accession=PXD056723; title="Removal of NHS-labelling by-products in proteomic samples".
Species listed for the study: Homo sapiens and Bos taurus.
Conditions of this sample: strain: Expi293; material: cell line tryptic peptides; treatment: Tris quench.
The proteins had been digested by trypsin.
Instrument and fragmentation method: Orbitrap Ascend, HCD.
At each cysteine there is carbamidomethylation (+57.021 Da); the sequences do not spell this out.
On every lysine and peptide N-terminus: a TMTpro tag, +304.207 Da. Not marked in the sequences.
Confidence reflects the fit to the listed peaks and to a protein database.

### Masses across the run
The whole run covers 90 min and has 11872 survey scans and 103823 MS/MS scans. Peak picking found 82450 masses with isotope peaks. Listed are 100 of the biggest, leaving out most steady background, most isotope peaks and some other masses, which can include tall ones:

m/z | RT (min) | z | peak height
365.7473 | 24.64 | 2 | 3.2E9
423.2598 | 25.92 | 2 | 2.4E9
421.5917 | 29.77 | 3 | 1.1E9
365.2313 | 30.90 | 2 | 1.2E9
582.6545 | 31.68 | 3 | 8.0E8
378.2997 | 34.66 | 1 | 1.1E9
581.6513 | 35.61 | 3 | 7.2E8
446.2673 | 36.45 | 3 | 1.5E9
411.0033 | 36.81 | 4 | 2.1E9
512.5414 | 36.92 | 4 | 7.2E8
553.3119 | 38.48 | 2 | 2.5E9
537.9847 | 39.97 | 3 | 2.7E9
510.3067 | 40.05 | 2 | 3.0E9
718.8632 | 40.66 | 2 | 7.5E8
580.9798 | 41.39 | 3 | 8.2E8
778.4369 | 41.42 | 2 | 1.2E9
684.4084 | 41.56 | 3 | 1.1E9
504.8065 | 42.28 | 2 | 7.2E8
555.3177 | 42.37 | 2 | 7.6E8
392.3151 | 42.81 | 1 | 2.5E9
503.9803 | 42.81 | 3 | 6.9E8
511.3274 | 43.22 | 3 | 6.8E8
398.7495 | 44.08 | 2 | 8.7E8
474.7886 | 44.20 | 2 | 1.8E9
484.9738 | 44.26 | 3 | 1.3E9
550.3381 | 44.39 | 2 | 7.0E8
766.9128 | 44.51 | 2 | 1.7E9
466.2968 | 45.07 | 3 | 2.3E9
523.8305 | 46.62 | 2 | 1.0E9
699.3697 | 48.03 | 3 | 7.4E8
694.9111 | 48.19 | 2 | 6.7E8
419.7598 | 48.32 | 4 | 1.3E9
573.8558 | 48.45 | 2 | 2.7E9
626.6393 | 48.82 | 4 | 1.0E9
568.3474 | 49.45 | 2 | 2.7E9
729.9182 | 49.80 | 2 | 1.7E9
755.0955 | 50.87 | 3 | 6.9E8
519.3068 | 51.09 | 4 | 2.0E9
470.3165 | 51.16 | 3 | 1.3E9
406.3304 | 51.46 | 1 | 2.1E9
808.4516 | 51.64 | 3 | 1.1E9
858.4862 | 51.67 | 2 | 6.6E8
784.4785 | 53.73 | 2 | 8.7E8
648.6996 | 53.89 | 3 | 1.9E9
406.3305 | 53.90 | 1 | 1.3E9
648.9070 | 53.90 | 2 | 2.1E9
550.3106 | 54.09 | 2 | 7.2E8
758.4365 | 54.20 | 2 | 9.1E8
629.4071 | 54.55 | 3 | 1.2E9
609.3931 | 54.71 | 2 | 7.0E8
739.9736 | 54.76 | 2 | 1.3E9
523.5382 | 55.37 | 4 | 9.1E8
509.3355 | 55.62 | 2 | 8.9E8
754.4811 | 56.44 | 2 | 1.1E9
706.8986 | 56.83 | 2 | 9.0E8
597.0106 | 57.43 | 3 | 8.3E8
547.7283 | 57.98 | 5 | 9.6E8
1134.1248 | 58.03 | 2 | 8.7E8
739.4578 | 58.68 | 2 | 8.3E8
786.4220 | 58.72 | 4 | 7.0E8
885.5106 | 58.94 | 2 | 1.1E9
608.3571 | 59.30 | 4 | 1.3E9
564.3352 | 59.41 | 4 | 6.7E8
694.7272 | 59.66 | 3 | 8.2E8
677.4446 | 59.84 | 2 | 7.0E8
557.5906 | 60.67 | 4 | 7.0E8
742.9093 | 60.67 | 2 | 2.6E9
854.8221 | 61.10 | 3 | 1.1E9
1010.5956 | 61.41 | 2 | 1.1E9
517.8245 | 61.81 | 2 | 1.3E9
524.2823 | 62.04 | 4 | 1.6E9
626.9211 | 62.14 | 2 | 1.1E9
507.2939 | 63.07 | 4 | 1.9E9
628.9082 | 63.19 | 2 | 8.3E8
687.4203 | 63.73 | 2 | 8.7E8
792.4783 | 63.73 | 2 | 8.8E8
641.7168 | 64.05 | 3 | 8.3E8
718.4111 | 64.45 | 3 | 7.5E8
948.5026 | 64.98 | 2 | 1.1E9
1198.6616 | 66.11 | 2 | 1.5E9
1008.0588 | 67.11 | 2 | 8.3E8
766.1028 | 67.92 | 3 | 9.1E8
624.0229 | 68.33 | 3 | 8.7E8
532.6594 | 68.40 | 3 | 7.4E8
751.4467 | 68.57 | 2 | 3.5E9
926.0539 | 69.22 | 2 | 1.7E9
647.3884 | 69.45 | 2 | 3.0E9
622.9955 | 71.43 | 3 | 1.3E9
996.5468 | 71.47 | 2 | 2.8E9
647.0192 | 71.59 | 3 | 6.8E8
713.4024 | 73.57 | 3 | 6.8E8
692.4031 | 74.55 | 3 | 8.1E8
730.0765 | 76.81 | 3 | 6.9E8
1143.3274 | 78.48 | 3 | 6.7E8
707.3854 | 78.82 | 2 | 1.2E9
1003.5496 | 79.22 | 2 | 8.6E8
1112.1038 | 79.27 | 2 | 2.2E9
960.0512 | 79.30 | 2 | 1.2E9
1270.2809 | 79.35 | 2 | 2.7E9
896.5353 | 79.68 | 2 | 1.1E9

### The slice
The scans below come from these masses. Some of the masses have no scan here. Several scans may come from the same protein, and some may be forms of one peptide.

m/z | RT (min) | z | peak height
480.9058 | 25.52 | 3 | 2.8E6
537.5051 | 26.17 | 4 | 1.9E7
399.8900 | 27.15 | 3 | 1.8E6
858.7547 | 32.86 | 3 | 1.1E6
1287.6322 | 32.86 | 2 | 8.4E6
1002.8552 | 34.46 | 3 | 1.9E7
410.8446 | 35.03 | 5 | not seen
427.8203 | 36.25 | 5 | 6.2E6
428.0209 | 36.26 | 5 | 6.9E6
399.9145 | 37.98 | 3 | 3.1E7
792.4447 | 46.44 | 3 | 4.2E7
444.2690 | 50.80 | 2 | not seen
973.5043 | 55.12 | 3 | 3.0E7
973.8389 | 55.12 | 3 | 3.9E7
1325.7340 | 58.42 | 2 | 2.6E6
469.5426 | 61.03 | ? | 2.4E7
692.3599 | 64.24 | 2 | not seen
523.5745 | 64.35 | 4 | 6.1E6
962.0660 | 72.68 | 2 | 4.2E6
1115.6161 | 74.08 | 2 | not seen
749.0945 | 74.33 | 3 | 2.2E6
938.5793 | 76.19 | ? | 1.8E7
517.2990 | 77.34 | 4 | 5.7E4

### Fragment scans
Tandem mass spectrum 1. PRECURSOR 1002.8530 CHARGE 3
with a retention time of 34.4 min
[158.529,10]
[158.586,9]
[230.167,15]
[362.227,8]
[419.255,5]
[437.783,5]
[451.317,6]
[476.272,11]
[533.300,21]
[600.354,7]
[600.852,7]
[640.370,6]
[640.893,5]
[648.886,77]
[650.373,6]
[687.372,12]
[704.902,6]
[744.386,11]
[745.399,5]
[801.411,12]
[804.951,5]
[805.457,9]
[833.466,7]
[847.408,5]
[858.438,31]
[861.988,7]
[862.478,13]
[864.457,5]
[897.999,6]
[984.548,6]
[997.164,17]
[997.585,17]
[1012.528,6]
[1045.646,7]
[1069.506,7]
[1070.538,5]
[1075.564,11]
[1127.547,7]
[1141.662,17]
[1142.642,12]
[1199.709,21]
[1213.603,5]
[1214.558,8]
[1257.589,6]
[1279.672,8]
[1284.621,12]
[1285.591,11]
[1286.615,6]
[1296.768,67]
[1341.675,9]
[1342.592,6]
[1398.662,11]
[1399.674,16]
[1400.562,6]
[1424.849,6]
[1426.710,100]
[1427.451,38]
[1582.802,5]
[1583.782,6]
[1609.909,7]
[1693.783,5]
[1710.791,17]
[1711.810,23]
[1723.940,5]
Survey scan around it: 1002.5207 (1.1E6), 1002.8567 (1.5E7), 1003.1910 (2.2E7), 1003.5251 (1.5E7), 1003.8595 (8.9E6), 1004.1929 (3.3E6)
Leading candidate: GGGGPGGGGPGGGSAGGPSQPPGGGGPGIRK
ID confidence: 0.99
Runners-up: -
Protein: Far upstream element-binding protein 2 (KHSRP, Q92945)
Interpreted peaks:
[158.529,10] <?>
[158.586,9] <?>
[230.167,15] <?>
[362.227,8] <?>
[419.255,5] <b2>
[437.783,5] <?>
[451.317,6] <y1>
[476.272,11] <b3>
[533.300,21] <b4>
[600.354,7] <y10++>
[600.852,7] <y10++ iso1>
[640.370,6] <y11-NH3++>
[640.893,5] <?>
[648.886,77] <y11++>
[650.373,6] <?>
[687.372,12] <b6>
[704.902,6] <?>
[744.386,11] <b7>
[745.399,5] <?>
[801.411,12] <b8>
[804.951,5] <y14++>
[805.457,9] <y14++ iso1>
[833.466,7] <y15++>
[847.408,5] <?>
[858.438,31] <b9>
[861.988,7] <y16++>
[862.478,13] <?>
[864.457,5] <?>
[897.999,6] <?>
[984.548,6] <?>
[997.164,17] <?>
[997.585,17] <?>
[1012.528,6] <b11>
[1045.646,7] <y8>
[1069.506,7] <?>
[1070.538,5] <?>
[1075.564,11] <?>
[1127.547,7] <?>
[1141.662,17] <?>
[1142.642,12] <?>
[1199.709,21] <y10>
[1213.603,5] <b14>
[1214.558,8] <?>
[1257.589,6] <?>
[1279.672,8] <?>
[1284.621,12] <b15>
[1285.591,11] <?>
[1286.615,6] <?>
[1296.768,67] <y11>
[1341.675,9] <?>
[1342.592,6] <?>
[1398.662,11] <b17>
[1399.674,16] <b17 iso1>
[1400.562,6] <?>
[1424.849,6] <y12>
[1426.710,100] <?>
[1427.451,38] <?>
[1582.802,5] <?>
[1583.782,6] <?>
[1609.909,7] <?>
[1693.783,5] <b20-NH3>
[1710.791,17] <b20>
[1711.810,23] <?>
[1723.940,5] <?>

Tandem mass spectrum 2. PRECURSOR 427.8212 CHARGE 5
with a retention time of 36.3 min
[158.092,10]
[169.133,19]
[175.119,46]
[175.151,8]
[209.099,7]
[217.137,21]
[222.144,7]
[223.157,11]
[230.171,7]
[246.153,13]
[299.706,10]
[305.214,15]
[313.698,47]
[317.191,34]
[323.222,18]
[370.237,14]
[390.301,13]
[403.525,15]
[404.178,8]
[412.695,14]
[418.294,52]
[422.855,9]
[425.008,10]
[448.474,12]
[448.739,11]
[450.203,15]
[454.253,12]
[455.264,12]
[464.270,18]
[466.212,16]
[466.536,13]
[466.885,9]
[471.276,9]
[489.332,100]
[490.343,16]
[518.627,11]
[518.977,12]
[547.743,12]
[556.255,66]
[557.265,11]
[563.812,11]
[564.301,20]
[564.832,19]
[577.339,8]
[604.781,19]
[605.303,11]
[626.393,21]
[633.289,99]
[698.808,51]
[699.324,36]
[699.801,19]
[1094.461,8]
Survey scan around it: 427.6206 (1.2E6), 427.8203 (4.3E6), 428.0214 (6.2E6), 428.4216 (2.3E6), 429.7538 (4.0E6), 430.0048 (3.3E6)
Leading candidate: IAHIMGPPDRCEHAAR
ID confidence: 0.99
Runners-up: -
Protein: Far upstream element-binding protein 2 (KHSRP, Q92945)
Interpreted peaks:
[158.092,10] <y1-NH3>
[169.133,19] <?>
[175.119,46] <y1>
[175.151,8] <?>
[209.099,7] <?>
[217.137,21] <?>
[222.144,7] <?>
[223.157,11] <?>
[230.171,7] <?>
[246.153,13] <y2>
[299.706,10] <?>
[305.214,15] <whole tag>
[313.698,47] <b3++>
[317.191,34] <y3>
[323.222,18] <?>
[370.237,14] <b4++>
[390.301,13] <a1>
[403.525,15] <y10+++>
[404.178,8] <?>
[412.695,14] <?>
[418.294,52] <b1>
[422.855,9] <?>
[425.008,10] <?>
[448.474,12] <?>
[448.739,11] <?>
[450.203,15] <?>
[454.253,12] <y4>
[455.264,12] <b6-H2O++>
[464.270,18] <b6++>
[466.212,16] <y12+++>
[466.536,13] <?>
[466.885,9] <?>
[471.276,9] <?>
[489.332,100] <b2>
[490.343,16] <?>
[518.627,11] <?>
[518.977,12] <?>
[547.743,12] <y9-NH3++>
[556.255,66] <y9++>
[557.265,11] <?>
[563.812,11] <?>
[564.301,20] <?>
[564.832,19] <?>
[577.339,8] <?>
[604.781,19] <y10++>
[605.303,11] <?>
[626.393,21] <b3>
[633.289,99] <y11++>
[698.808,51] <y12++>
[699.324,36] <?>
[699.801,19] <?>
[1094.461,8] <y9-NH3>

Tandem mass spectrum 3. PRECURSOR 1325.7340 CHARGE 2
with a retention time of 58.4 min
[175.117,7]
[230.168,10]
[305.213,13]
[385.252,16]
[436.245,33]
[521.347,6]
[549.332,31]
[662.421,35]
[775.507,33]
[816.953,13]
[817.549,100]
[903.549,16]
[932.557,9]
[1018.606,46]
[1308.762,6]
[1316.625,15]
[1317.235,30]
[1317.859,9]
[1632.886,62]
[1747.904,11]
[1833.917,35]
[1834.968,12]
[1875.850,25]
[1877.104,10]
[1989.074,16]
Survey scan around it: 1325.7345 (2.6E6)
Leading candidate: MILIQDGSQNTNVDKPLR
ID confidence: 0.90
Runners-up: -
Protein: Far upstream element-binding protein 2 (KHSRP, Q92945)
Interpreted peaks:
[175.117,7] <y1>
[230.168,10] <?>
[305.213,13] <whole tag>
[385.252,16] <y3>
[436.245,33] <b1>
[521.347,6] <a2>
[549.332,31] <b2>
[662.421,35] <b3>
[775.507,33] <b4>
[816.953,13] <y12++>
[817.549,100] <y4>
[903.549,16] <b5>
[932.557,9] <?>
[1018.606,46] <?>
[1308.762,6] <?>
[1316.625,15] <?>
[1317.235,30] <precursor-NH3++>
[1317.859,9] <?>
[1632.886,62] <y12>
[1747.904,11] <y13>
[1833.917,35] <b14>
[1834.968,12] <?>
[1875.850,25] <?>
[1877.104,10] <?>
[1989.074,16] <y15>

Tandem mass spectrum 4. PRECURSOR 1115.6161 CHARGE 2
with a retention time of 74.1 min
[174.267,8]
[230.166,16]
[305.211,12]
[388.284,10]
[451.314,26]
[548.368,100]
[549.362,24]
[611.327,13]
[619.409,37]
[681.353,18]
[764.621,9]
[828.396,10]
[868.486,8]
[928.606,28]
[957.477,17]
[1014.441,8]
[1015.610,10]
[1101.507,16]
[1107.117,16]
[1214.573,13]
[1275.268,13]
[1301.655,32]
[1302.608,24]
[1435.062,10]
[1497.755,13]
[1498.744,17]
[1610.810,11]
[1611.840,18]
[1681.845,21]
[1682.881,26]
Leading candidate: NFDFEGSLSPVIAPK via the M+1 peak
ID confidence: 0.99
Runners-up: -
Protein: Anaphase-promoting complex subunit 1 (ANAPC1, Q9H1A4)
Interpreted peaks:
[174.267,8] <?>
[230.166,16] <?>
[305.211,12] <whole tag>
[388.284,10] <?>
[451.314,26] <y1>
[548.368,100] <y2>
[549.362,24] <?>
[611.327,13] <?>
[619.409,37] <y3>
[681.353,18] <b3>
[764.621,9] <?>
[828.396,10] <?>
[868.486,8] <?>
[928.606,28] <y6>
[957.477,17] <b5>
[1014.441,8] <?>
[1015.610,10] <?>
[1101.507,16] <b7>
[1107.117,16] <?>
[1214.573,13] <b8>
[1275.268,13] <?>
[1301.655,32] <b9>
[1302.608,24] <?>
[1435.062,10] <?>
[1497.755,13] <b11>
[1498.744,17] <?>
[1610.810,11] <b12>
[1611.840,18] <?>
[1681.845,21] <b13>
[1682.881,26] <?>

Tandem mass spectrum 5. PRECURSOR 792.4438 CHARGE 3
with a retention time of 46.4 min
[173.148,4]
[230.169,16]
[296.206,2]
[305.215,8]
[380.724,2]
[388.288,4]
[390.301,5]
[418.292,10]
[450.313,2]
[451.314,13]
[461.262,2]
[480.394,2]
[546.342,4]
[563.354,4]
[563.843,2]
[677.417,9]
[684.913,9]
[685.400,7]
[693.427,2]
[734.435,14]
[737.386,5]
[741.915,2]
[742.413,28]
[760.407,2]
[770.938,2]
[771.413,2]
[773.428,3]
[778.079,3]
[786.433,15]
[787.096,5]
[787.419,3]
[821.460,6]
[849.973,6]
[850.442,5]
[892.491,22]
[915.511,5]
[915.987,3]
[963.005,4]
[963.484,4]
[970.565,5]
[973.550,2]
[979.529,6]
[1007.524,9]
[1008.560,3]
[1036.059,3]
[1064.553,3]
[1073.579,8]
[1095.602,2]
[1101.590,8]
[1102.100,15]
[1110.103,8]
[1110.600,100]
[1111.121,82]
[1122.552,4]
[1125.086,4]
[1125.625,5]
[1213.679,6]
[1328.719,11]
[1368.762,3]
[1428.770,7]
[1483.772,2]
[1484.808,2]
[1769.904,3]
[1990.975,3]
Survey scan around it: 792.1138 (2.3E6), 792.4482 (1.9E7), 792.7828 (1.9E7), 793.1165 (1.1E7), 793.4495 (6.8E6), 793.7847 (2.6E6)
Leading candidate: IQFKQDDGTGPEK
ID confidence: 0.99
Runners-up: -
Protein: Far upstream element-binding protein 2 (KHSRP, Q92945)
Interpreted peaks:
[173.148,4] <?>
[230.169,16] <?>
[296.206,2] <?>
[305.215,8] <whole tag>
[380.724,2] <?>
[388.288,4] <?>
[390.301,5] <a1>
[418.292,10] <b1>
[450.313,2] <?>
[451.314,13] <y1>
[461.262,2] <?>
[480.394,2] <?>
[546.342,4] <?>
[563.354,4] <?>
[563.843,2] <?>
[677.417,9] <y3>
[684.913,9] <b6++>
[685.400,7] <?>
[693.427,2] <b3>
[734.435,14] <y4>
[737.386,5] <?>
[741.915,2] <?>
[742.413,28] <b7++>
[760.407,2] <?>
[770.938,2] <b8++>
[771.413,2] <?>
[773.428,3] <?>
[778.079,3] <?>
[786.433,15] <precursor-H2O+++>
[787.096,5] <?>
[787.419,3] <?>
[821.460,6] <b9++>
[849.973,6] <b10++>
[850.442,5] <?>
[892.491,22] <y6>
[915.511,5] <y11++>
[915.987,3] <?>
[963.005,4] <b12++>
[963.484,4] <?>
[970.565,5] <?>
[973.550,2] <?>
[979.529,6] <y12++>
[1007.524,9] <y7>
[1008.560,3] <?>
[1036.059,3] <?>
[1064.553,3] <?>
[1073.579,8] <?>
[1095.602,2] <?>
[1101.590,8] <?>
[1102.100,15] <?>
[1110.103,8] <?>
[1110.600,100] <?>
[1111.121,82] <?>
[1122.552,4] <y8>
[1125.086,4] <?>
[1125.625,5] <?>
[1213.679,6] <?>
[1328.719,11] <?>
[1368.762,3] <?>
[1428.770,7] <?>
[1483.772,2] <?>
[1484.808,2] <?>
[1769.904,3] <?>
[1990.975,3] <?>

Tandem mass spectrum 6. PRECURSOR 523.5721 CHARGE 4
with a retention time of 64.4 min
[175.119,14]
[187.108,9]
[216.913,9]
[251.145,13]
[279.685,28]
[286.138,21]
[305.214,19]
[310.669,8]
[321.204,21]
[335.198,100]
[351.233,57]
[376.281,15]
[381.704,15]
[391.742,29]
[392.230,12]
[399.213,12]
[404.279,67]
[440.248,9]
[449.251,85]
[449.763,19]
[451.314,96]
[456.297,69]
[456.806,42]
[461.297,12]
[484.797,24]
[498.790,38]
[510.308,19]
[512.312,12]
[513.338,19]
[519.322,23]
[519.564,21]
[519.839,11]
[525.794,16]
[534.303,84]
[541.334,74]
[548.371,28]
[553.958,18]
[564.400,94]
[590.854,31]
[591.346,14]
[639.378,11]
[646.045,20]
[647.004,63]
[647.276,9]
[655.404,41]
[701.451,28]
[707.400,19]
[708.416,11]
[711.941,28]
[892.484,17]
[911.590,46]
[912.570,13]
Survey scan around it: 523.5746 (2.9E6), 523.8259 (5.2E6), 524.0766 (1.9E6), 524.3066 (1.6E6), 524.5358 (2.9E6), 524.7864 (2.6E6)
Leading candidate: VHQLDVAIPLHLK
ID confidence: 0.99
Runners-up: -
Protein: Regulator of nonsense transcripts 2 (UPF2, Q9HAU5)
Interpreted peaks:
[175.119,14] <?>
[187.108,9] <?>
[216.913,9] <?>
[251.145,13] <internal LH>
[279.685,28] <?>
[286.138,21] <internal DVA>
[305.214,19] <whole tag>
[310.669,8] <?>
[321.204,21] <?>
[335.198,100] <b3++>
[351.233,57] <y3++>
[376.281,15] <a1>
[381.704,15] <?>
[391.742,29] <b4++>
[392.230,12] <?>
[399.213,12] <?>
[404.279,67] <b1>
[440.248,9] <b5-H2O++>
[449.251,85] <b5++>
[449.763,19] <?>
[451.314,96] <y1>
[456.297,69] <y5++>
[456.806,42] <?>
[461.297,12] <?>
[484.797,24] <?>
[498.790,38] <b6++>
[510.308,19] <?>
[512.312,12] <?>
[513.338,19] <a2>
[519.322,23] <precursor-NH3++++>
[519.564,21] <?>
[519.839,11] <?>
[525.794,16] <b7-NH3++>
[534.303,84] <b7++>
[541.334,74] <b2>
[548.371,28] <y7++>
[553.958,18] <?>
[564.400,94] <y2>
[590.854,31] <b8++>
[591.346,14] <?>
[639.378,11] <b9++>
[646.045,20] <?>
[647.004,63] <?>
[647.276,9] <?>
[655.404,41] <y9++>
[701.451,28] <y3>
[707.400,19] <?>
[708.416,11] <?>
[711.941,28] <y10++>
[892.484,17] <?>
[911.590,46] <y5>
[912.570,13] <?>

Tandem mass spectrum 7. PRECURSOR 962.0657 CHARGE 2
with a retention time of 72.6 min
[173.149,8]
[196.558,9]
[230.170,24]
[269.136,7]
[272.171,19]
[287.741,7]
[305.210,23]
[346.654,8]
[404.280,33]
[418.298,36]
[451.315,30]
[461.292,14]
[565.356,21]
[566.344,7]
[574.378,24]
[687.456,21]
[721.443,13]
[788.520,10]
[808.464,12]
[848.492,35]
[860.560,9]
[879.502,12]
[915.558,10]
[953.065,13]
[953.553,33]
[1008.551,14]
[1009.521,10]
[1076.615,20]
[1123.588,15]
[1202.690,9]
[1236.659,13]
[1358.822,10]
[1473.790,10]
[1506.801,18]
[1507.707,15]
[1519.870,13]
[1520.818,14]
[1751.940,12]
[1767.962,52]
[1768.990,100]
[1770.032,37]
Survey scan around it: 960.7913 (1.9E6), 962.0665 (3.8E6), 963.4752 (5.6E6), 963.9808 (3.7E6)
Leading candidate: VGILLDEASGVNK
ID confidence: 0.99
Runners-up: -
Protein: Exosome complex component 10 (EXOSC10, Q01780)
Interpreted peaks:
[173.149,8] <?>
[196.558,9] <?>
[230.170,24] <?>
[269.136,7] <?>
[272.171,19] <?>
[287.741,7] <?>
[305.210,23] <whole tag>
[346.654,8] <?>
[404.280,33] <b1>
[418.298,36] <?>
[451.315,30] <y1>
[461.292,14] <b2>
[565.356,21] <y2>
[566.344,7] <?>
[574.378,24] <b3>
[687.456,21] <b4>
[721.443,13] <y4>
[788.520,10] <?>
[808.464,12] <y5>
[848.492,35] <?>
[860.560,9] <?>
[879.502,12] <y6>
[915.558,10] <b6>
[953.065,13] <precursor-H2O++>
[953.553,33] <precursor-NH3++>
[1008.551,14] <y7>
[1009.521,10] <?>
[1076.615,20] <?>
[1123.588,15] <y8>
[1202.690,9] <b9>
[1236.659,13] <y9>
[1358.822,10] <?>
[1473.790,10] <?>
[1506.801,18] <?>
[1507.707,15] <?>
[1519.870,13] <y12>
[1520.818,14] <?>
[1751.940,12] <?>
[1767.962,52] <?>
[1768.990,100] <?>
[1770.032,37] <?>

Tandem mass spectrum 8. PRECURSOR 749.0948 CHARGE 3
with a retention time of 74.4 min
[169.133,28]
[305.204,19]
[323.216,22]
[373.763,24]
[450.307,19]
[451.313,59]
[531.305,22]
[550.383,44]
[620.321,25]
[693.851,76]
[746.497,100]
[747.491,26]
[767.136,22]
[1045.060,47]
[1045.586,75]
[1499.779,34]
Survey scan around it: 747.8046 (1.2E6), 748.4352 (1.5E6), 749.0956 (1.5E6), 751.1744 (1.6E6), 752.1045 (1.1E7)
Leading candidate: RGLFMNSEFLPVVK
ID confidence: 0.90
Runners-up: -
Protein: Anaphase-promoting complex subunit 1 (ANAPC1, Q9H1A4)
Interpreted peaks:
[169.133,28] <?>
[305.204,19] <?>
[323.216,22] <?>
[373.763,24] <?>
[450.307,19] <?>
[451.313,59] <y1>
[531.305,22] <?>
[550.383,44] <y2>
[620.321,25] <b8++>
[693.851,76] <b9++>
[746.497,100] <y4>
[747.491,26] <?>
[767.136,22] <?>
[1045.060,47] <?>
[1045.586,75] <?>
[1499.779,34] <b10>

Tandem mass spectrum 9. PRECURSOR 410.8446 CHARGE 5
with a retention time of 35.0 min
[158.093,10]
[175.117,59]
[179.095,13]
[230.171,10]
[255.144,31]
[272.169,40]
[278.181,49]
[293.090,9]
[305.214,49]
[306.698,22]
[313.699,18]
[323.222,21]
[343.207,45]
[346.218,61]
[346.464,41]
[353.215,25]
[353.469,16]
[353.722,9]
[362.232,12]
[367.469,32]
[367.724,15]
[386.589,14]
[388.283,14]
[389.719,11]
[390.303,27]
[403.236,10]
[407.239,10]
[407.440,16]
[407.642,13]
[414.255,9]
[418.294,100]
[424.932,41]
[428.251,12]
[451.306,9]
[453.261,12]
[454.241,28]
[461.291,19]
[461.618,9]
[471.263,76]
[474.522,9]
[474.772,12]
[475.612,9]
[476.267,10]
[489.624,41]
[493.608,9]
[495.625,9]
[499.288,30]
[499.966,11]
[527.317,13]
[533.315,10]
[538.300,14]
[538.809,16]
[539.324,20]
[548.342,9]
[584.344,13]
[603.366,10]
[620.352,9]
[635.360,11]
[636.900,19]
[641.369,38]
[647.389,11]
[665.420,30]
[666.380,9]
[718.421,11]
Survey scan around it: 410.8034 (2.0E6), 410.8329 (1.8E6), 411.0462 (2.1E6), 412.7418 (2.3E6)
Leading candidate: IHAVKDHGLQAPR
ID confidence: 0.99
Runners-up: -
Protein: Isoform 2 of Myc-associated zinc finger protein (MAZ, P56270-2) (or a close relative)
Interpreted peaks:
[158.093,10] <y1-NH3>
[175.117,59] <y1>
[179.095,13] <?>
[230.171,10] <?>
[255.144,31] <y2-NH3>
[272.169,40] <y2>
[278.181,49] <b2++>
[293.090,9] <?>
[305.214,49] <whole tag>
[306.698,22] <?>
[313.699,18] <b3++>
[323.222,21] <?>
[343.207,45] <y3>
[346.218,61] <?>
[346.464,41] <?>
[353.215,25] <?>
[353.469,16] <?>
[353.722,9] <?>
[362.232,12] <?>
[367.469,32] <?>
[367.724,15] <?>
[386.589,14] <b5+++>
[388.283,14] <?>
[389.719,11] <y7++>
[390.303,27] <a1>
[403.236,10] <?>
[407.239,10] <precursor-H2O^5>
[407.440,16] <precursor-NH3^5>
[407.642,13] <precursor-NH3^5 iso1>
[414.255,9] <?>
[418.294,100] <b1>
[424.932,41] <b6+++>
[428.251,12] <?>
[451.306,9] <?>
[453.261,12] <?>
[454.241,28] <y4-NH3>
[461.291,19] <?>
[461.618,9] <?>
[471.263,76] <y4>
[474.522,9] <?>
[474.772,12] <?>
[475.612,9] <y10+++>
[476.267,10] <?>
[489.624,41] <b8+++>
[493.608,9] <?>
[495.625,9] <?>
[499.288,30] <y11+++>
[499.966,11] <?>
[527.317,13] <b9+++>
[533.315,10] <?>
[538.300,14] <?>
[538.809,16] <?>
[539.324,20] <?>
[548.342,9] <?>
[584.344,13] <y5>
[603.366,10] <?>
[620.352,9] <?>
[635.360,11] <?>
[636.900,19] <b6++>
[641.369,38] <y6>
[647.389,11] <?>
[665.420,30] <?>
[666.380,9] <?>
[718.421,11] <?>

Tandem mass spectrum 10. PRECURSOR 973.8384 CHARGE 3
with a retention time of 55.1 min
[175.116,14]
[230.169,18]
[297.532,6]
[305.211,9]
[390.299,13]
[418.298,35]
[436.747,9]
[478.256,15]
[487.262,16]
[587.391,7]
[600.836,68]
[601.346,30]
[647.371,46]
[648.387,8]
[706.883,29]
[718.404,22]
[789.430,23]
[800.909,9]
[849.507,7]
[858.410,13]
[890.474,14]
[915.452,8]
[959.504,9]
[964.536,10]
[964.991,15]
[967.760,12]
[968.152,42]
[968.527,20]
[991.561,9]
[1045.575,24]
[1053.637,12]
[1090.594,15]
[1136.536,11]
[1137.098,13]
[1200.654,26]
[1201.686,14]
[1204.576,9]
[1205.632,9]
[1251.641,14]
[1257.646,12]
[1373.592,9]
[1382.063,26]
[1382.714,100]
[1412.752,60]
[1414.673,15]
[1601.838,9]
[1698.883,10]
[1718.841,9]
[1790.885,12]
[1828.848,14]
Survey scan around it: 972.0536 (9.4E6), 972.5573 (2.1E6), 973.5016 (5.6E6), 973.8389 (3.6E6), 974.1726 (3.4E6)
Leading candidate: IGGDAATTVN(deam)NSTPDFGFGGQKR
ID confidence: 0.40
Runners-up: IGGDAATTVNNSTPDFGFGGQKR via the M+1 peak 0.40; IGGDAATTVNN(deam)STPDFGFGGQKR 0.10
Protein: Far upstream element-binding protein 2 (KHSRP, Q92945)
Interpreted peaks (top candidate):
[175.116,14] <y1>
[230.169,18] <?>
[297.532,6] <?>
[305.211,9] <whole tag>
[390.299,13] <a1>
[418.298,35] <b1>
[436.747,9] <?>
[478.256,15] <?>
[487.262,16] <?>
[587.391,7] <?>
[600.836,68] <y8++>
[601.346,30] <?>
[647.371,46] <b4>
[648.387,8] <?>
[706.883,29] <y10++>
[718.404,22] <b5>
[789.430,23] <b6>
[800.909,9] <y12++>
[849.507,7] <y5>
[858.410,13] <?>
[890.474,14] <b7>
[915.452,8] <y14++>
[959.504,9] <?>
[964.536,10] <?>
[964.991,15] <y15++>
[967.760,12] <?>
[968.152,42] <precursor-NH3+++>
[968.527,20] <?>
[991.561,9] <?>
[1045.575,24] <?>
[1053.637,12] <?>
[1090.594,15] <b9>
[1136.536,11] <?>
[1137.098,13] <y19++>
[1200.654,26] <y8>
[1201.686,14] <?>
[1204.576,9] <?>
[1205.632,9] <b10>
[1251.641,14] <?>
[1257.646,12] <?>
[1373.592,9] <?>
[1382.063,26] <?>
[1382.714,100] <?>
[1412.752,60] <y10>
[1414.673,15] <?>
[1601.838,9] <?>
[1698.883,10] <?>
[1718.841,9] <?>
[1790.885,12] <?>
[1828.848,14] <?>

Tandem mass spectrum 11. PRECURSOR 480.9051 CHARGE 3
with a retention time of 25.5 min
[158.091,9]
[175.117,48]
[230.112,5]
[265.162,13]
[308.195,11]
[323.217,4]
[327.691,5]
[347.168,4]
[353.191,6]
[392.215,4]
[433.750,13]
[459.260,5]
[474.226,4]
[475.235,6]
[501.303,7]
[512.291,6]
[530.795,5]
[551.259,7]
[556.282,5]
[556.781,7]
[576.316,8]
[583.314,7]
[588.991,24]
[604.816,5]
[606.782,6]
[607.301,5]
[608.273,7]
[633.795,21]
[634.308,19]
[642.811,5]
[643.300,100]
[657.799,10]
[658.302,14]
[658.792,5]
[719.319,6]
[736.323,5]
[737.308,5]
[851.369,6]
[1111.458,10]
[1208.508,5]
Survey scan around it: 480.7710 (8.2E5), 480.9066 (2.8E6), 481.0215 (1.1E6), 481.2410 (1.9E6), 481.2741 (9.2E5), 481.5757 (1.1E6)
Leading candidate: ERDQGGFGDR
ID confidence: 0.99
Runners-up: -
Protein: Far upstream element-binding protein 2 (KHSRP, Q92945)
Interpreted peaks:
[158.091,9] <y1-NH3>
[175.117,48] <y1>
[230.112,5] <?>
[265.162,13] <?>
[308.195,11] <?>
[323.217,4] <?>
[327.691,5] <?>
[347.168,4] <y3>
[353.191,6] <b3++>
[392.215,4] <?>
[433.750,13] <?>
[459.260,5] <?>
[474.226,4] <?>
[475.235,6] <precursor-NH3+++>
[501.303,7] <?>
[512.291,6] <?>
[530.795,5] <?>
[551.259,7] <y5>
[556.282,5] <?>
[556.781,7] <?>
[576.316,8] <?>
[583.314,7] <?>
[588.991,24] <?>
[604.816,5] <?>
[606.782,6] <?>
[607.301,5] <?>
[608.273,7] <y6>
[633.795,21] <b9++>
[634.308,19] <?>
[642.811,5] <?>
[643.300,100] <?>
[657.799,10] <?>
[658.302,14] <?>
[658.792,5] <?>
[719.319,6] <y7-NH3>
[736.323,5] <y7>
[737.308,5] <?>
[851.369,6] <y8>
[1111.458,10] <?>
[1208.508,5] <?>

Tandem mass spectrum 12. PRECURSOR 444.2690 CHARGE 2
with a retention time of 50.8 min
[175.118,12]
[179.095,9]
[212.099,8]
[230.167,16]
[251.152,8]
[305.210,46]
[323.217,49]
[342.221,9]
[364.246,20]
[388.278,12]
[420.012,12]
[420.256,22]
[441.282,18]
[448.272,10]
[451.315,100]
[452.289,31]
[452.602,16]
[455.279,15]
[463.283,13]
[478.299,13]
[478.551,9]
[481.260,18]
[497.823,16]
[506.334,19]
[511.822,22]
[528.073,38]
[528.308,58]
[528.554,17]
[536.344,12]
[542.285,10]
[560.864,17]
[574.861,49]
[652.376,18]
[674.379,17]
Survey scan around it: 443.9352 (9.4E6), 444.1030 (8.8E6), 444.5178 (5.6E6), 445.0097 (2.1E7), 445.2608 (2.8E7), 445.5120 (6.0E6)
Leading candidate: unknown

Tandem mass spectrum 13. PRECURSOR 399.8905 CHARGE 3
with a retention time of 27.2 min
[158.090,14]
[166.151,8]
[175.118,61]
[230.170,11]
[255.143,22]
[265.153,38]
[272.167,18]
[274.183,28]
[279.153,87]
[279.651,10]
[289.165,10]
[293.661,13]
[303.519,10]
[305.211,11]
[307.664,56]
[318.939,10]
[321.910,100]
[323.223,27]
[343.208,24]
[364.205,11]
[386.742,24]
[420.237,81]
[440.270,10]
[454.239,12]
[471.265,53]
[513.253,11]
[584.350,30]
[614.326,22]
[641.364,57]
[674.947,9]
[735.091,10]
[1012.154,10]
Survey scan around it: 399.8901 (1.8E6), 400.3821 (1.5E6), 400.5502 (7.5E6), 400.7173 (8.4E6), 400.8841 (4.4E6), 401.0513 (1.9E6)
Relative to scan 9, the neutral mass is about 852.54 Da lighter. The peaks in common include scan 9's y1, y2, y3, y4, y5 and y6.
Leading candidate: DHGLQAPR
ID confidence: 0.99
Runners-up: -
Protein: Isoform 2 of Myc-associated zinc finger protein (MAZ, P56270-2) (or a close relative)
Interpreted peaks:
[158.090,14] <y1-NH3>
[166.151,8] <?>
[175.118,61] <y1>
[230.170,11] <?>
[255.143,22] <y2-NH3>
[265.153,38] <?>
[272.167,18] <y2>
[274.183,28] <?>
[279.153,87] <b2++>
[279.651,10] <?>
[289.165,10] <?>
[293.661,13] <?>
[303.519,10] <?>
[305.211,11] <whole tag>
[307.664,56] <b3++>
[318.939,10] <?>
[321.910,100] <?>
[323.223,27] <?>
[343.208,24] <y3>
[364.205,11] <b4++>
[386.742,24] <?>
[420.237,81] <b1>
[440.270,10] <?>
[454.239,12] <y4-NH3>
[471.265,53] <y4>
[513.253,11] <?>
[584.350,30] <y5>
[614.326,22] <b3>
[641.364,57] <y6>
[674.947,9] <?>
[735.091,10] <?>
[1012.154,10] <?>

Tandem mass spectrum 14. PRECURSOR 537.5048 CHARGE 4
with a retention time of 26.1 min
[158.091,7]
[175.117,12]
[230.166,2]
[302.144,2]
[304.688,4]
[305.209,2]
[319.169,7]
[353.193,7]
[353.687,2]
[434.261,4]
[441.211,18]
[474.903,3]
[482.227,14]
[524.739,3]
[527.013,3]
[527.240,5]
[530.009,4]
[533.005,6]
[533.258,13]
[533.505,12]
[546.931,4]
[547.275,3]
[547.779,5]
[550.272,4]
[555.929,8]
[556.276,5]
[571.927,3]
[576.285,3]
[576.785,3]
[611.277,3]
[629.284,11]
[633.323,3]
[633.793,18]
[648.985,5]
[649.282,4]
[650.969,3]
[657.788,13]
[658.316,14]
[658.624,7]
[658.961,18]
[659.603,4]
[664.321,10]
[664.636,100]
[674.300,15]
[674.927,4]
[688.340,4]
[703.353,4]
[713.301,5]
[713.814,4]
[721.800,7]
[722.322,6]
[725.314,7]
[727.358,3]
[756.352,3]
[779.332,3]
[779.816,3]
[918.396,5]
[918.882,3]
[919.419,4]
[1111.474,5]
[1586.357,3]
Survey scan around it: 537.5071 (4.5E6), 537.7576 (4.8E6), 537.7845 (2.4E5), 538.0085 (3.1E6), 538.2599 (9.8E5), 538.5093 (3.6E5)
Compared with scan 11, this peptide measures about 706.30 Da heavier. Recurring here: that scan's b3++, b9++ and y1.
Leading candidate: ERDQGGFGDRNEYGSR
ID confidence: 0.99
Runners-up: -
Protein: Far upstream element-binding protein 2 (KHSRP, Q92945)
Interpreted peaks:
[158.091,7] <y1-NH3>
[175.117,12] <y1>
[230.166,2] <?>
[302.144,2] <y3-NH3>
[304.688,4] <?>
[305.209,2] <?>
[319.169,7] <y3>
[353.193,7] <b3++>
[353.687,2] <?>
[434.261,4] <b1>
[441.211,18] <y7++>
[474.903,3] <b10+++>
[482.227,14] <y4>
[524.739,3] <?>
[527.013,3] <?>
[527.240,5] <y9++>
[530.009,4] <?>
[533.005,6] <precursor-H2O++++>
[533.258,13] <precursor-NH3++++>
[533.505,12] <precursor-NH3++++ iso1>
[546.931,4] <?>
[547.275,3] <?>
[547.779,5] <b7++>
[550.272,4] <?>
[555.929,8] <b12+++>
[556.276,5] <?>
[571.927,3] <y15+++>
[576.285,3] <b8++>
[576.785,3] <b8++ iso1>
[611.277,3] <y5>
[629.284,11] <y11++>
[633.323,3] <?>
[633.793,18] <b9++>
[648.985,5] <?>
[649.282,4] <y12-NH3++>
[650.969,3] <?>
[657.788,13] <y12++>
[658.316,14] <b15+++>
[658.624,7] <?>
[658.961,18] <?>
[659.603,4] <?>
[664.321,10] <?>
[664.636,100] <?>
[674.300,15] <?>
[674.927,4] <?>
[688.340,4] <b3-NH3>
[703.353,4] <b10-NH3++>
[713.301,5] <y13-NH3++>
[713.814,4] <?>
[721.800,7] <?>
[722.322,6] <?>
[725.314,7] <y6>
[727.358,3] <?>
[756.352,3] <?>
[779.332,3] <y14++>
[779.816,3] <?>
[918.396,5] <?>
[918.882,3] <?>
[919.419,4] <?>
[1111.474,5] <?>
[1586.357,3] <?>

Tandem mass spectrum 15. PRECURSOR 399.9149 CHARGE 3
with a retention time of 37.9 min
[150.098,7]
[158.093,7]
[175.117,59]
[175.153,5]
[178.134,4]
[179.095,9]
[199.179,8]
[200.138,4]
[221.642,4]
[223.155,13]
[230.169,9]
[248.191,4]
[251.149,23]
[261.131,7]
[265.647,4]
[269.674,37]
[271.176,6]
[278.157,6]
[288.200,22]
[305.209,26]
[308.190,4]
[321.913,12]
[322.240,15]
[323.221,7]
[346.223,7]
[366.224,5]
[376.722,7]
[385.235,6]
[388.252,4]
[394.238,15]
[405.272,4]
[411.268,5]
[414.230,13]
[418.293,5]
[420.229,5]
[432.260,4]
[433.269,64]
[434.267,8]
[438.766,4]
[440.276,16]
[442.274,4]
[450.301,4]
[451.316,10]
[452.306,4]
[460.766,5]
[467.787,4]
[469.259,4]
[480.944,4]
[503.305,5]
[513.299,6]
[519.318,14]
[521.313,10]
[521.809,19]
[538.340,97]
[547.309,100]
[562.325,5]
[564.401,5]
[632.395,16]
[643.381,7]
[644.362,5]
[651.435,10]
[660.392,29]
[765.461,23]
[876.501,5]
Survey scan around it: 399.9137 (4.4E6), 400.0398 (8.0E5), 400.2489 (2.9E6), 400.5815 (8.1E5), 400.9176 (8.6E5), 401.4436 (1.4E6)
Leading candidate: QNIHLIR
ID confidence: 0.80
Runners-up: QNLHLLR 0.10
Protein: Probable ribosome biogenesis protein RLP24 (RSL24D1, Q9UHA3)
Interpreted peaks (top candidate):
[150.098,7] <?>
[158.093,7] <y1-NH3>
[175.117,59] <y1>
[175.153,5] <?>
[178.134,4] <?>
[179.095,9] <?>
[199.179,8] <?>
[200.138,4] <?>
[221.642,4] <?>
[223.155,13] <internal IH-CO>
[230.169,9] <?>
[248.191,4] <?>
[251.149,23] <internal IH>
[261.131,7] <?>
[265.647,4] <?>
[269.674,37] <y4++>
[271.176,6] <y2-NH3>
[278.157,6] <?>
[288.200,22] <y2>
[305.209,26] <whole tag>
[308.190,4] <?>
[321.913,12] <?>
[322.240,15] <?>
[323.221,7] <?>
[346.223,7] <?>
[366.224,5] <?>
[376.722,7] <?>
[385.235,6] <?>
[388.252,4] <?>
[394.238,15] <precursor-NH3+++>
[405.272,4] <a1>
[411.268,5] <?>
[414.230,13] <?>
[418.293,5] <?>
[420.229,5] <?>
[432.260,4] <?>
[433.269,64] <b1>
[434.267,8] <?>
[438.766,4] <?>
[440.276,16] <?>
[442.274,4] <?>
[450.301,4] <?>
[451.316,10] <?>
[452.306,4] <?>
[460.766,5] <?>
[467.787,4] <?>
[469.259,4] <?>
[480.944,4] <?>
[503.305,5] <b6-H2O++>
[513.299,6] <?>
[519.318,14] <a2>
[521.313,10] <y4-NH3>
[521.809,19] <?>
[538.340,97] <y4>
[547.309,100] <b2>
[562.325,5] <?>
[564.401,5] <?>
[632.395,16] <a3>
[643.381,7] <?>
[644.362,5] <?>
[651.435,10] <?>
[660.392,29] <b3>
[765.461,23] <y6>
[876.501,5] <?>

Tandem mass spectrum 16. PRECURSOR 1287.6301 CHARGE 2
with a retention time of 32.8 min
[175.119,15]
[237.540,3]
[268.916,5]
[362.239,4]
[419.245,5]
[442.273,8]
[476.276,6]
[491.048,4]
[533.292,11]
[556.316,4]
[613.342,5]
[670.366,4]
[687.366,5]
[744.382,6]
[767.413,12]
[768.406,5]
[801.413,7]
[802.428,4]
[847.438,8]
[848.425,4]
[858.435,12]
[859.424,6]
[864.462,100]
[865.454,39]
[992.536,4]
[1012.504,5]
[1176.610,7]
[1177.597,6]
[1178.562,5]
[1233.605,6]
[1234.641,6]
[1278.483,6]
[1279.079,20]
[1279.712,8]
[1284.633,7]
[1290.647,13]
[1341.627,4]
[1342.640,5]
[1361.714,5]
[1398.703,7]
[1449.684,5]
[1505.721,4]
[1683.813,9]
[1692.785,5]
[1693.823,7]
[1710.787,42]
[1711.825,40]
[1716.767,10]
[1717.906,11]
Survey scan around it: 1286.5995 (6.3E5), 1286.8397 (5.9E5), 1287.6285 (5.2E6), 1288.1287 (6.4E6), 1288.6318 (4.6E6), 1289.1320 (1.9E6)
Compared with scan 1, the neutral mass is about 432.29 Da lighter. The peaks in common include scan 1's b3, b4, b6, b7, b8, b9, b15 and b20. Shifted by that mass: scan 1's y8 to 613.342 (y7 here), y10 to 767.413 (y9 here), y11 to 864.462 (y10 here), y12 to 992.536 (y11 here).
Leading candidate: GGGGPGGGGPGGGSAGGPSQPPGGGGPGIR
ID confidence: 0.99
Runners-up: -
Protein: Far upstream element-binding protein 2 (KHSRP, Q92945)
Interpreted peaks:
[175.119,15] <y1>
[237.540,3] <?>
[268.916,5] <?>
[362.239,4] <b1>
[419.245,5] <?>
[442.273,8] <y4>
[476.276,6] <b3>
[491.048,4] <?>
[533.292,11] <b4>
[556.316,4] <y6>
[613.342,5] <y7>
[670.366,4] <y8>
[687.366,5] <b6>
[744.382,6] <b7>
[767.413,12] <y9>
[768.406,5] <?>
[801.413,7] <b8>
[802.428,4] <?>
[847.438,8] <y10-NH3>
[848.425,4] <?>
[858.435,12] <b9>
[859.424,6] <?>
[864.462,100] <y10>
[865.454,39] <?>
[992.536,4] <y11>
[1012.504,5] <b11>
[1176.610,7] <y13>
[1177.597,6] <?>
[1178.562,5] <?>
[1233.605,6] <y14>
[1234.641,6] <?>
[1278.483,6] <?>
[1279.079,20] <?>
[1279.712,8] <?>
[1284.633,7] <b15>
[1290.647,13] <y15>
[1341.627,4] <b16>
[1342.640,5] <b16 iso1>
[1361.714,5] <y16>
[1398.703,7] <?>
[1449.684,5] <?>
[1505.721,4] <y18>
[1683.813,9] <?>
[1692.785,5] <b20-H2O>
[1693.823,7] <?>
[1710.787,42] <b20>
[1711.825,40] <?>
[1716.767,10] <?>
[1717.906,11] <?>

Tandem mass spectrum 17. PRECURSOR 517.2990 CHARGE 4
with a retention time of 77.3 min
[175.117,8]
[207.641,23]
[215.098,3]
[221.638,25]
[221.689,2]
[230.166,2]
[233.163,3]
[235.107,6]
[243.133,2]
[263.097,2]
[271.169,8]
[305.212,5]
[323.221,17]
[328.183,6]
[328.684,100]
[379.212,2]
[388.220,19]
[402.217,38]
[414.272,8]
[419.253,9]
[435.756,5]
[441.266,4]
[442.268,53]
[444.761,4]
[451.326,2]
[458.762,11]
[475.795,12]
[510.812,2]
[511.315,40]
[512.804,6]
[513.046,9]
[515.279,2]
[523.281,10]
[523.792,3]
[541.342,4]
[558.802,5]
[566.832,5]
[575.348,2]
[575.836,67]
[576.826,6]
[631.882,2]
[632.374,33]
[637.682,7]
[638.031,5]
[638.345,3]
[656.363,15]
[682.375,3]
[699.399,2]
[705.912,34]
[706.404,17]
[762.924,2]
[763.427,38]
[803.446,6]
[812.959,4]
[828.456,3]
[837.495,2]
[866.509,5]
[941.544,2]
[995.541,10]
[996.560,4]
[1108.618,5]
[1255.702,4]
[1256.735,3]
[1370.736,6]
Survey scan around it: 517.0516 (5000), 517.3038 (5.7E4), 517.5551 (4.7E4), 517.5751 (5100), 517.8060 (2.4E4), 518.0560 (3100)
Leading candidate: unidentified

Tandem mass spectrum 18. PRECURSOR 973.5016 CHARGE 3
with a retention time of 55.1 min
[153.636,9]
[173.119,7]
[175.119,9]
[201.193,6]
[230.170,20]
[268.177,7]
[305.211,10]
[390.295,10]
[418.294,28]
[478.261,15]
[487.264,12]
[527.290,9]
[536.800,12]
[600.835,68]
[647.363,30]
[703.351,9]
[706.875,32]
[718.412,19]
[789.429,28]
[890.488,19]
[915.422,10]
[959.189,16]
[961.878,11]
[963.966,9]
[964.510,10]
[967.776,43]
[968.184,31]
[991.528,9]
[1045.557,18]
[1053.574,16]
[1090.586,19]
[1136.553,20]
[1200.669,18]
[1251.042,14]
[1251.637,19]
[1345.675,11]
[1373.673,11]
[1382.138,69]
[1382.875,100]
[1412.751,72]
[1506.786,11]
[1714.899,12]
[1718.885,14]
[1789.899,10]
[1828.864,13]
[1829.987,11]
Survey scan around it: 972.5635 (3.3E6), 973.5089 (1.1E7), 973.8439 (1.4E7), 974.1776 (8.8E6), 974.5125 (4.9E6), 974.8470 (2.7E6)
Leading candidate: IGGDAATTVNNSTPDFGFGGQKR
ID confidence: 0.99
Runners-up: -
Protein: Far upstream element-binding protein 2 (KHSRP, Q92945)
Interpreted peaks:
[153.636,9] <?>
[173.119,7] <?>
[175.119,9] <y1>
[201.193,6] <?>
[230.170,20] <?>
[268.177,7] <?>
[305.211,10] <whole tag>
[390.295,10] <a1>
[418.294,28] <b1>
[478.261,15] <?>
[487.264,12] <?>
[527.290,9] <?>
[536.800,12] <?>
[600.835,68] <y8++>
[647.363,30] <b4>
[703.351,9] <?>
[706.875,32] <y10++>
[718.412,19] <b5>
[789.429,28] <b6>
[890.488,19] <b7>
[915.422,10] <?>
[959.189,16] <?>
[961.878,11] <?>
[963.966,9] <?>
[964.510,10] <y15++>
[967.776,43] <?>
[968.184,31] <?>
[991.528,9] <b8>
[1045.557,18] <?>
[1053.574,16] <?>
[1090.586,19] <b9>
[1136.553,20] <?>
[1200.669,18] <y8>
[1251.042,14] <?>
[1251.637,19] <?>
[1345.675,11] <?>
[1373.673,11] <?>
[1382.138,69] <?>
[1382.875,100] <?>
[1412.751,72] <y10>
[1506.786,11] <b13>
[1714.899,12] <y13>
[1718.885,14] <b15>
[1789.899,10] <?>
[1828.864,13] <?>
[1829.987,11] <?>

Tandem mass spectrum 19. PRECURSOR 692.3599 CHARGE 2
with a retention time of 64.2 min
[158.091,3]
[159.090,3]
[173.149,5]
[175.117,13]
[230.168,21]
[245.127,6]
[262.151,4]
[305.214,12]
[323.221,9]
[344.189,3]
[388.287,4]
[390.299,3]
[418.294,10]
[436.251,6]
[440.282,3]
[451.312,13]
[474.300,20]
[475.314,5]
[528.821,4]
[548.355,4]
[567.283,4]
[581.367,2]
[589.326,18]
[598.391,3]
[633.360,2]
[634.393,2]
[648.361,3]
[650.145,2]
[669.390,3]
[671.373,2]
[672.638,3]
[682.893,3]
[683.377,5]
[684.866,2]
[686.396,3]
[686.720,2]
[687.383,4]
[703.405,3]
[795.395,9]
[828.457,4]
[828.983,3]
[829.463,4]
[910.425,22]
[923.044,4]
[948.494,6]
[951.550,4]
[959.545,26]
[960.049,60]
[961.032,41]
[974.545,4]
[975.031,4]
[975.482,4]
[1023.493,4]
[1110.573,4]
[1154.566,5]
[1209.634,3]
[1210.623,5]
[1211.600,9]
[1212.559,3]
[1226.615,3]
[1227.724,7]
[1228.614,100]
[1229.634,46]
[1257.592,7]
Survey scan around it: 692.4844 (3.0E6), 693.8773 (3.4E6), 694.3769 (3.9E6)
Leading candidate: MMLDDIVSR
ID confidence: 0.99
Runners-up: -
Protein: Far upstream element-binding protein 2 (KHSRP, Q92945)
Interpreted peaks:
[158.091,3] <y1-NH3>
[159.090,3] <?>
[173.149,5] <?>
[175.117,13] <y1>
[230.168,21] <?>
[245.127,6] <?>
[262.151,4] <y2>
[305.214,12] <whole tag>
[323.221,9] <?>
[344.189,3] <y3-NH3>
[388.287,4] <?>
[390.299,3] <?>
[418.294,10] <?>
[436.251,6] <b1>
[440.282,3] <?>
[451.312,13] <?>
[474.300,20] <y4>
[475.314,5] <?>
[528.821,4] <?>
[548.355,4] <?>
[567.283,4] <?>
[581.367,2] <?>
[589.326,18] <y5>
[598.391,3] <?>
[633.360,2] <?>
[634.393,2] <?>
[648.361,3] <?>
[650.145,2] <?>
[669.390,3] <?>
[671.373,2] <?>
[672.638,3] <?>
[682.893,3] <?>
[683.377,5] <?>
[684.866,2] <?>
[686.396,3] <?>
[686.720,2] <?>
[687.383,4] <?>
[703.405,3] <?>
[795.395,9] <b4>
[828.457,4] <?>
[828.983,3] <?>
[829.463,4] <?>
[910.425,22] <b5>
[923.044,4] <?>
[948.494,6] <?>
[951.550,4] <?>
[959.545,26] <?>
[960.049,60] <?>
[961.032,41] <?>
[974.545,4] <?>
[975.031,4] <?>
[975.482,4] <?>
[1023.493,4] <?>
[1110.573,4] <?>
[1154.566,5] <?>
[1209.634,3] <?>
[1210.623,5] <?>
[1211.600,9] <?>
[1212.559,3] <?>
[1226.615,3] <?>
[1227.724,7] <?>
[1228.614,100] <?>
[1229.634,46] <?>
[1257.592,7] <?>

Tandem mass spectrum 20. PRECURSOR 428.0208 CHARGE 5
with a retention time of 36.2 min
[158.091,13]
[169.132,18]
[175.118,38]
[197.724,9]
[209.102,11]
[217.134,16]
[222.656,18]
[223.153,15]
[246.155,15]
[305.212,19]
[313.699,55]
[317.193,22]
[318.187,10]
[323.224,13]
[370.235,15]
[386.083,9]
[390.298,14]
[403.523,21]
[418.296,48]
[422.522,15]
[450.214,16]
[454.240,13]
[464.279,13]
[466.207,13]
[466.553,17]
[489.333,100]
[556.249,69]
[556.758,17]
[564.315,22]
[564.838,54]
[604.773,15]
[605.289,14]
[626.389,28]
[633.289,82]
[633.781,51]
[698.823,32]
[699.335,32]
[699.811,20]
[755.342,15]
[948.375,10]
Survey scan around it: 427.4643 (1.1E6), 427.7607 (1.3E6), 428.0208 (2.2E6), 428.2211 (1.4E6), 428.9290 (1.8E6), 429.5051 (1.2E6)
Leading candidate: IAHIMGPPDRCEHAAR via the M+1 peak
ID confidence: 0.99
Runners-up: -
Protein: Far upstream element-binding protein 2 (KHSRP, Q92945)
Interpreted peaks:
[158.091,13] <y1-NH3>
[169.132,18] <?>
[175.118,38] <y1>
[197.724,9] <?>
[209.102,11] <internal AH>
[217.134,16] <?>
[222.656,18] <?>
[223.153,15] <?>
[246.155,15] <y2>
[305.212,19] <whole tag>
[313.699,55] <b3++>
[317.193,22] <y3>
[318.187,10] <?>
[323.224,13] <?>
[370.235,15] <b4++>
[386.083,9] <?>
[390.298,14] <a1>
[403.523,21] <y10+++>
[418.296,48] <b1>
[422.522,15] <y11+++>
[450.214,16] <y7++>
[454.240,13] <?>
[464.279,13] <b6++>
[466.207,13] <y12+++>
[466.553,17] <?>
[489.333,100] <b2>
[556.249,69] <y9++>
[556.758,17] <?>
[564.315,22] <?>
[564.838,54] <?>
[604.773,15] <y10++>
[605.289,14] <?>
[626.389,28] <b3>
[633.289,82] <y11++>
[633.781,51] <?>
[698.823,32] <?>
[699.335,32] <?>
[699.811,20] <?>
[755.342,15] <y13++>
[948.375,10] <?>

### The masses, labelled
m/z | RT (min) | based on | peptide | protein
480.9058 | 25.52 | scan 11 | ERDQGGFGDR | KHSRP
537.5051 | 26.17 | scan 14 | ERDQGGFGDRNEYGSR | KHSRP
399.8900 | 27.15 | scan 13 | DHGLQAPR | MAZ (or a close relative)
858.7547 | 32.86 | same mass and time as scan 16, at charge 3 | GGGGPGGGGPGGGSAGGPSQPPGGGGPGIR | KHSRP
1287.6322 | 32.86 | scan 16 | GGGGPGGGGPGGGSAGGPSQPPGGGGPGIR | KHSRP
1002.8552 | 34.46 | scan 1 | GGGGPGGGGPGGGSAGGPSQPPGGGGPGIRK | KHSRP
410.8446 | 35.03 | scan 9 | IHAVKDHGLQAPR | MAZ (or a close relative)
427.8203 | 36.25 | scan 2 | IAHIMGPPDRCEHAAR | KHSRP
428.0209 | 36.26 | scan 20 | IAHIMGPPDRCEHAAR via the M+1 peak | KHSRP
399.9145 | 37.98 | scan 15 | QNIHLIR (I or L uncertain) | RSL24D1
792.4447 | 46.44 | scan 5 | IQFKQDDGTGPEK | KHSRP
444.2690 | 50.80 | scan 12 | unassigned | -
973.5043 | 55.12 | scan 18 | IGGDAATTVNNSTPDFGFGGQKR | KHSRP
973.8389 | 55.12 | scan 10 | IGGDAATTVN(deam)NSTPDFGFGGQKR (modification uncertain) | KHSRP
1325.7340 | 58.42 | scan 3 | MILIQDGSQNTNVDKPLR | KHSRP
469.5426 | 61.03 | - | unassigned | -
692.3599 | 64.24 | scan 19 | MMLDDIVSR | KHSRP
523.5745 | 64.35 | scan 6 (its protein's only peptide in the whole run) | VHQLDVAIPLHLK | UPF2 (rests on one peptide)
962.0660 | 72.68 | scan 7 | VGILLDEASGVNK | EXOSC10
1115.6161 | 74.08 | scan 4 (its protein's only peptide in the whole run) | NFDFEGSLSPVIAPK via the M+1 peak | ANAPC1 (rests on one peptide)
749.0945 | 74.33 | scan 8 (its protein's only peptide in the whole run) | RGLFMNSEFLPVVK | ANAPC1 (rests on one peptide)
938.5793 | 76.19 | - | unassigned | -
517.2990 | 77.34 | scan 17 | unassigned | -

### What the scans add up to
- Scans 1, 2, 3, 5, 10, 11, 14, 16, 18, 19 and 20: 9 peptides of Far upstream element-binding protein 2 (KHSRP, Q92945). These scans cover residues 41-71, 88-110, 206-214, 267-284, 305-320 and 356-384 of its 711 residues.
- Scans 4 and 8: 2 peptides of Anaphase-promoting complex subunit 1 (ANAPC1, Q9H1A4). These scans cover residues 680-694 and 1836-1849 of its 1944 residues.
- Scans 9 and 13: 2 peptides of Isoform 2 of Myc-associated zinc finger protein (MAZ, P56270-2). These scans cover residues 436-448 of its 493 residues. Each could also come from a close relative.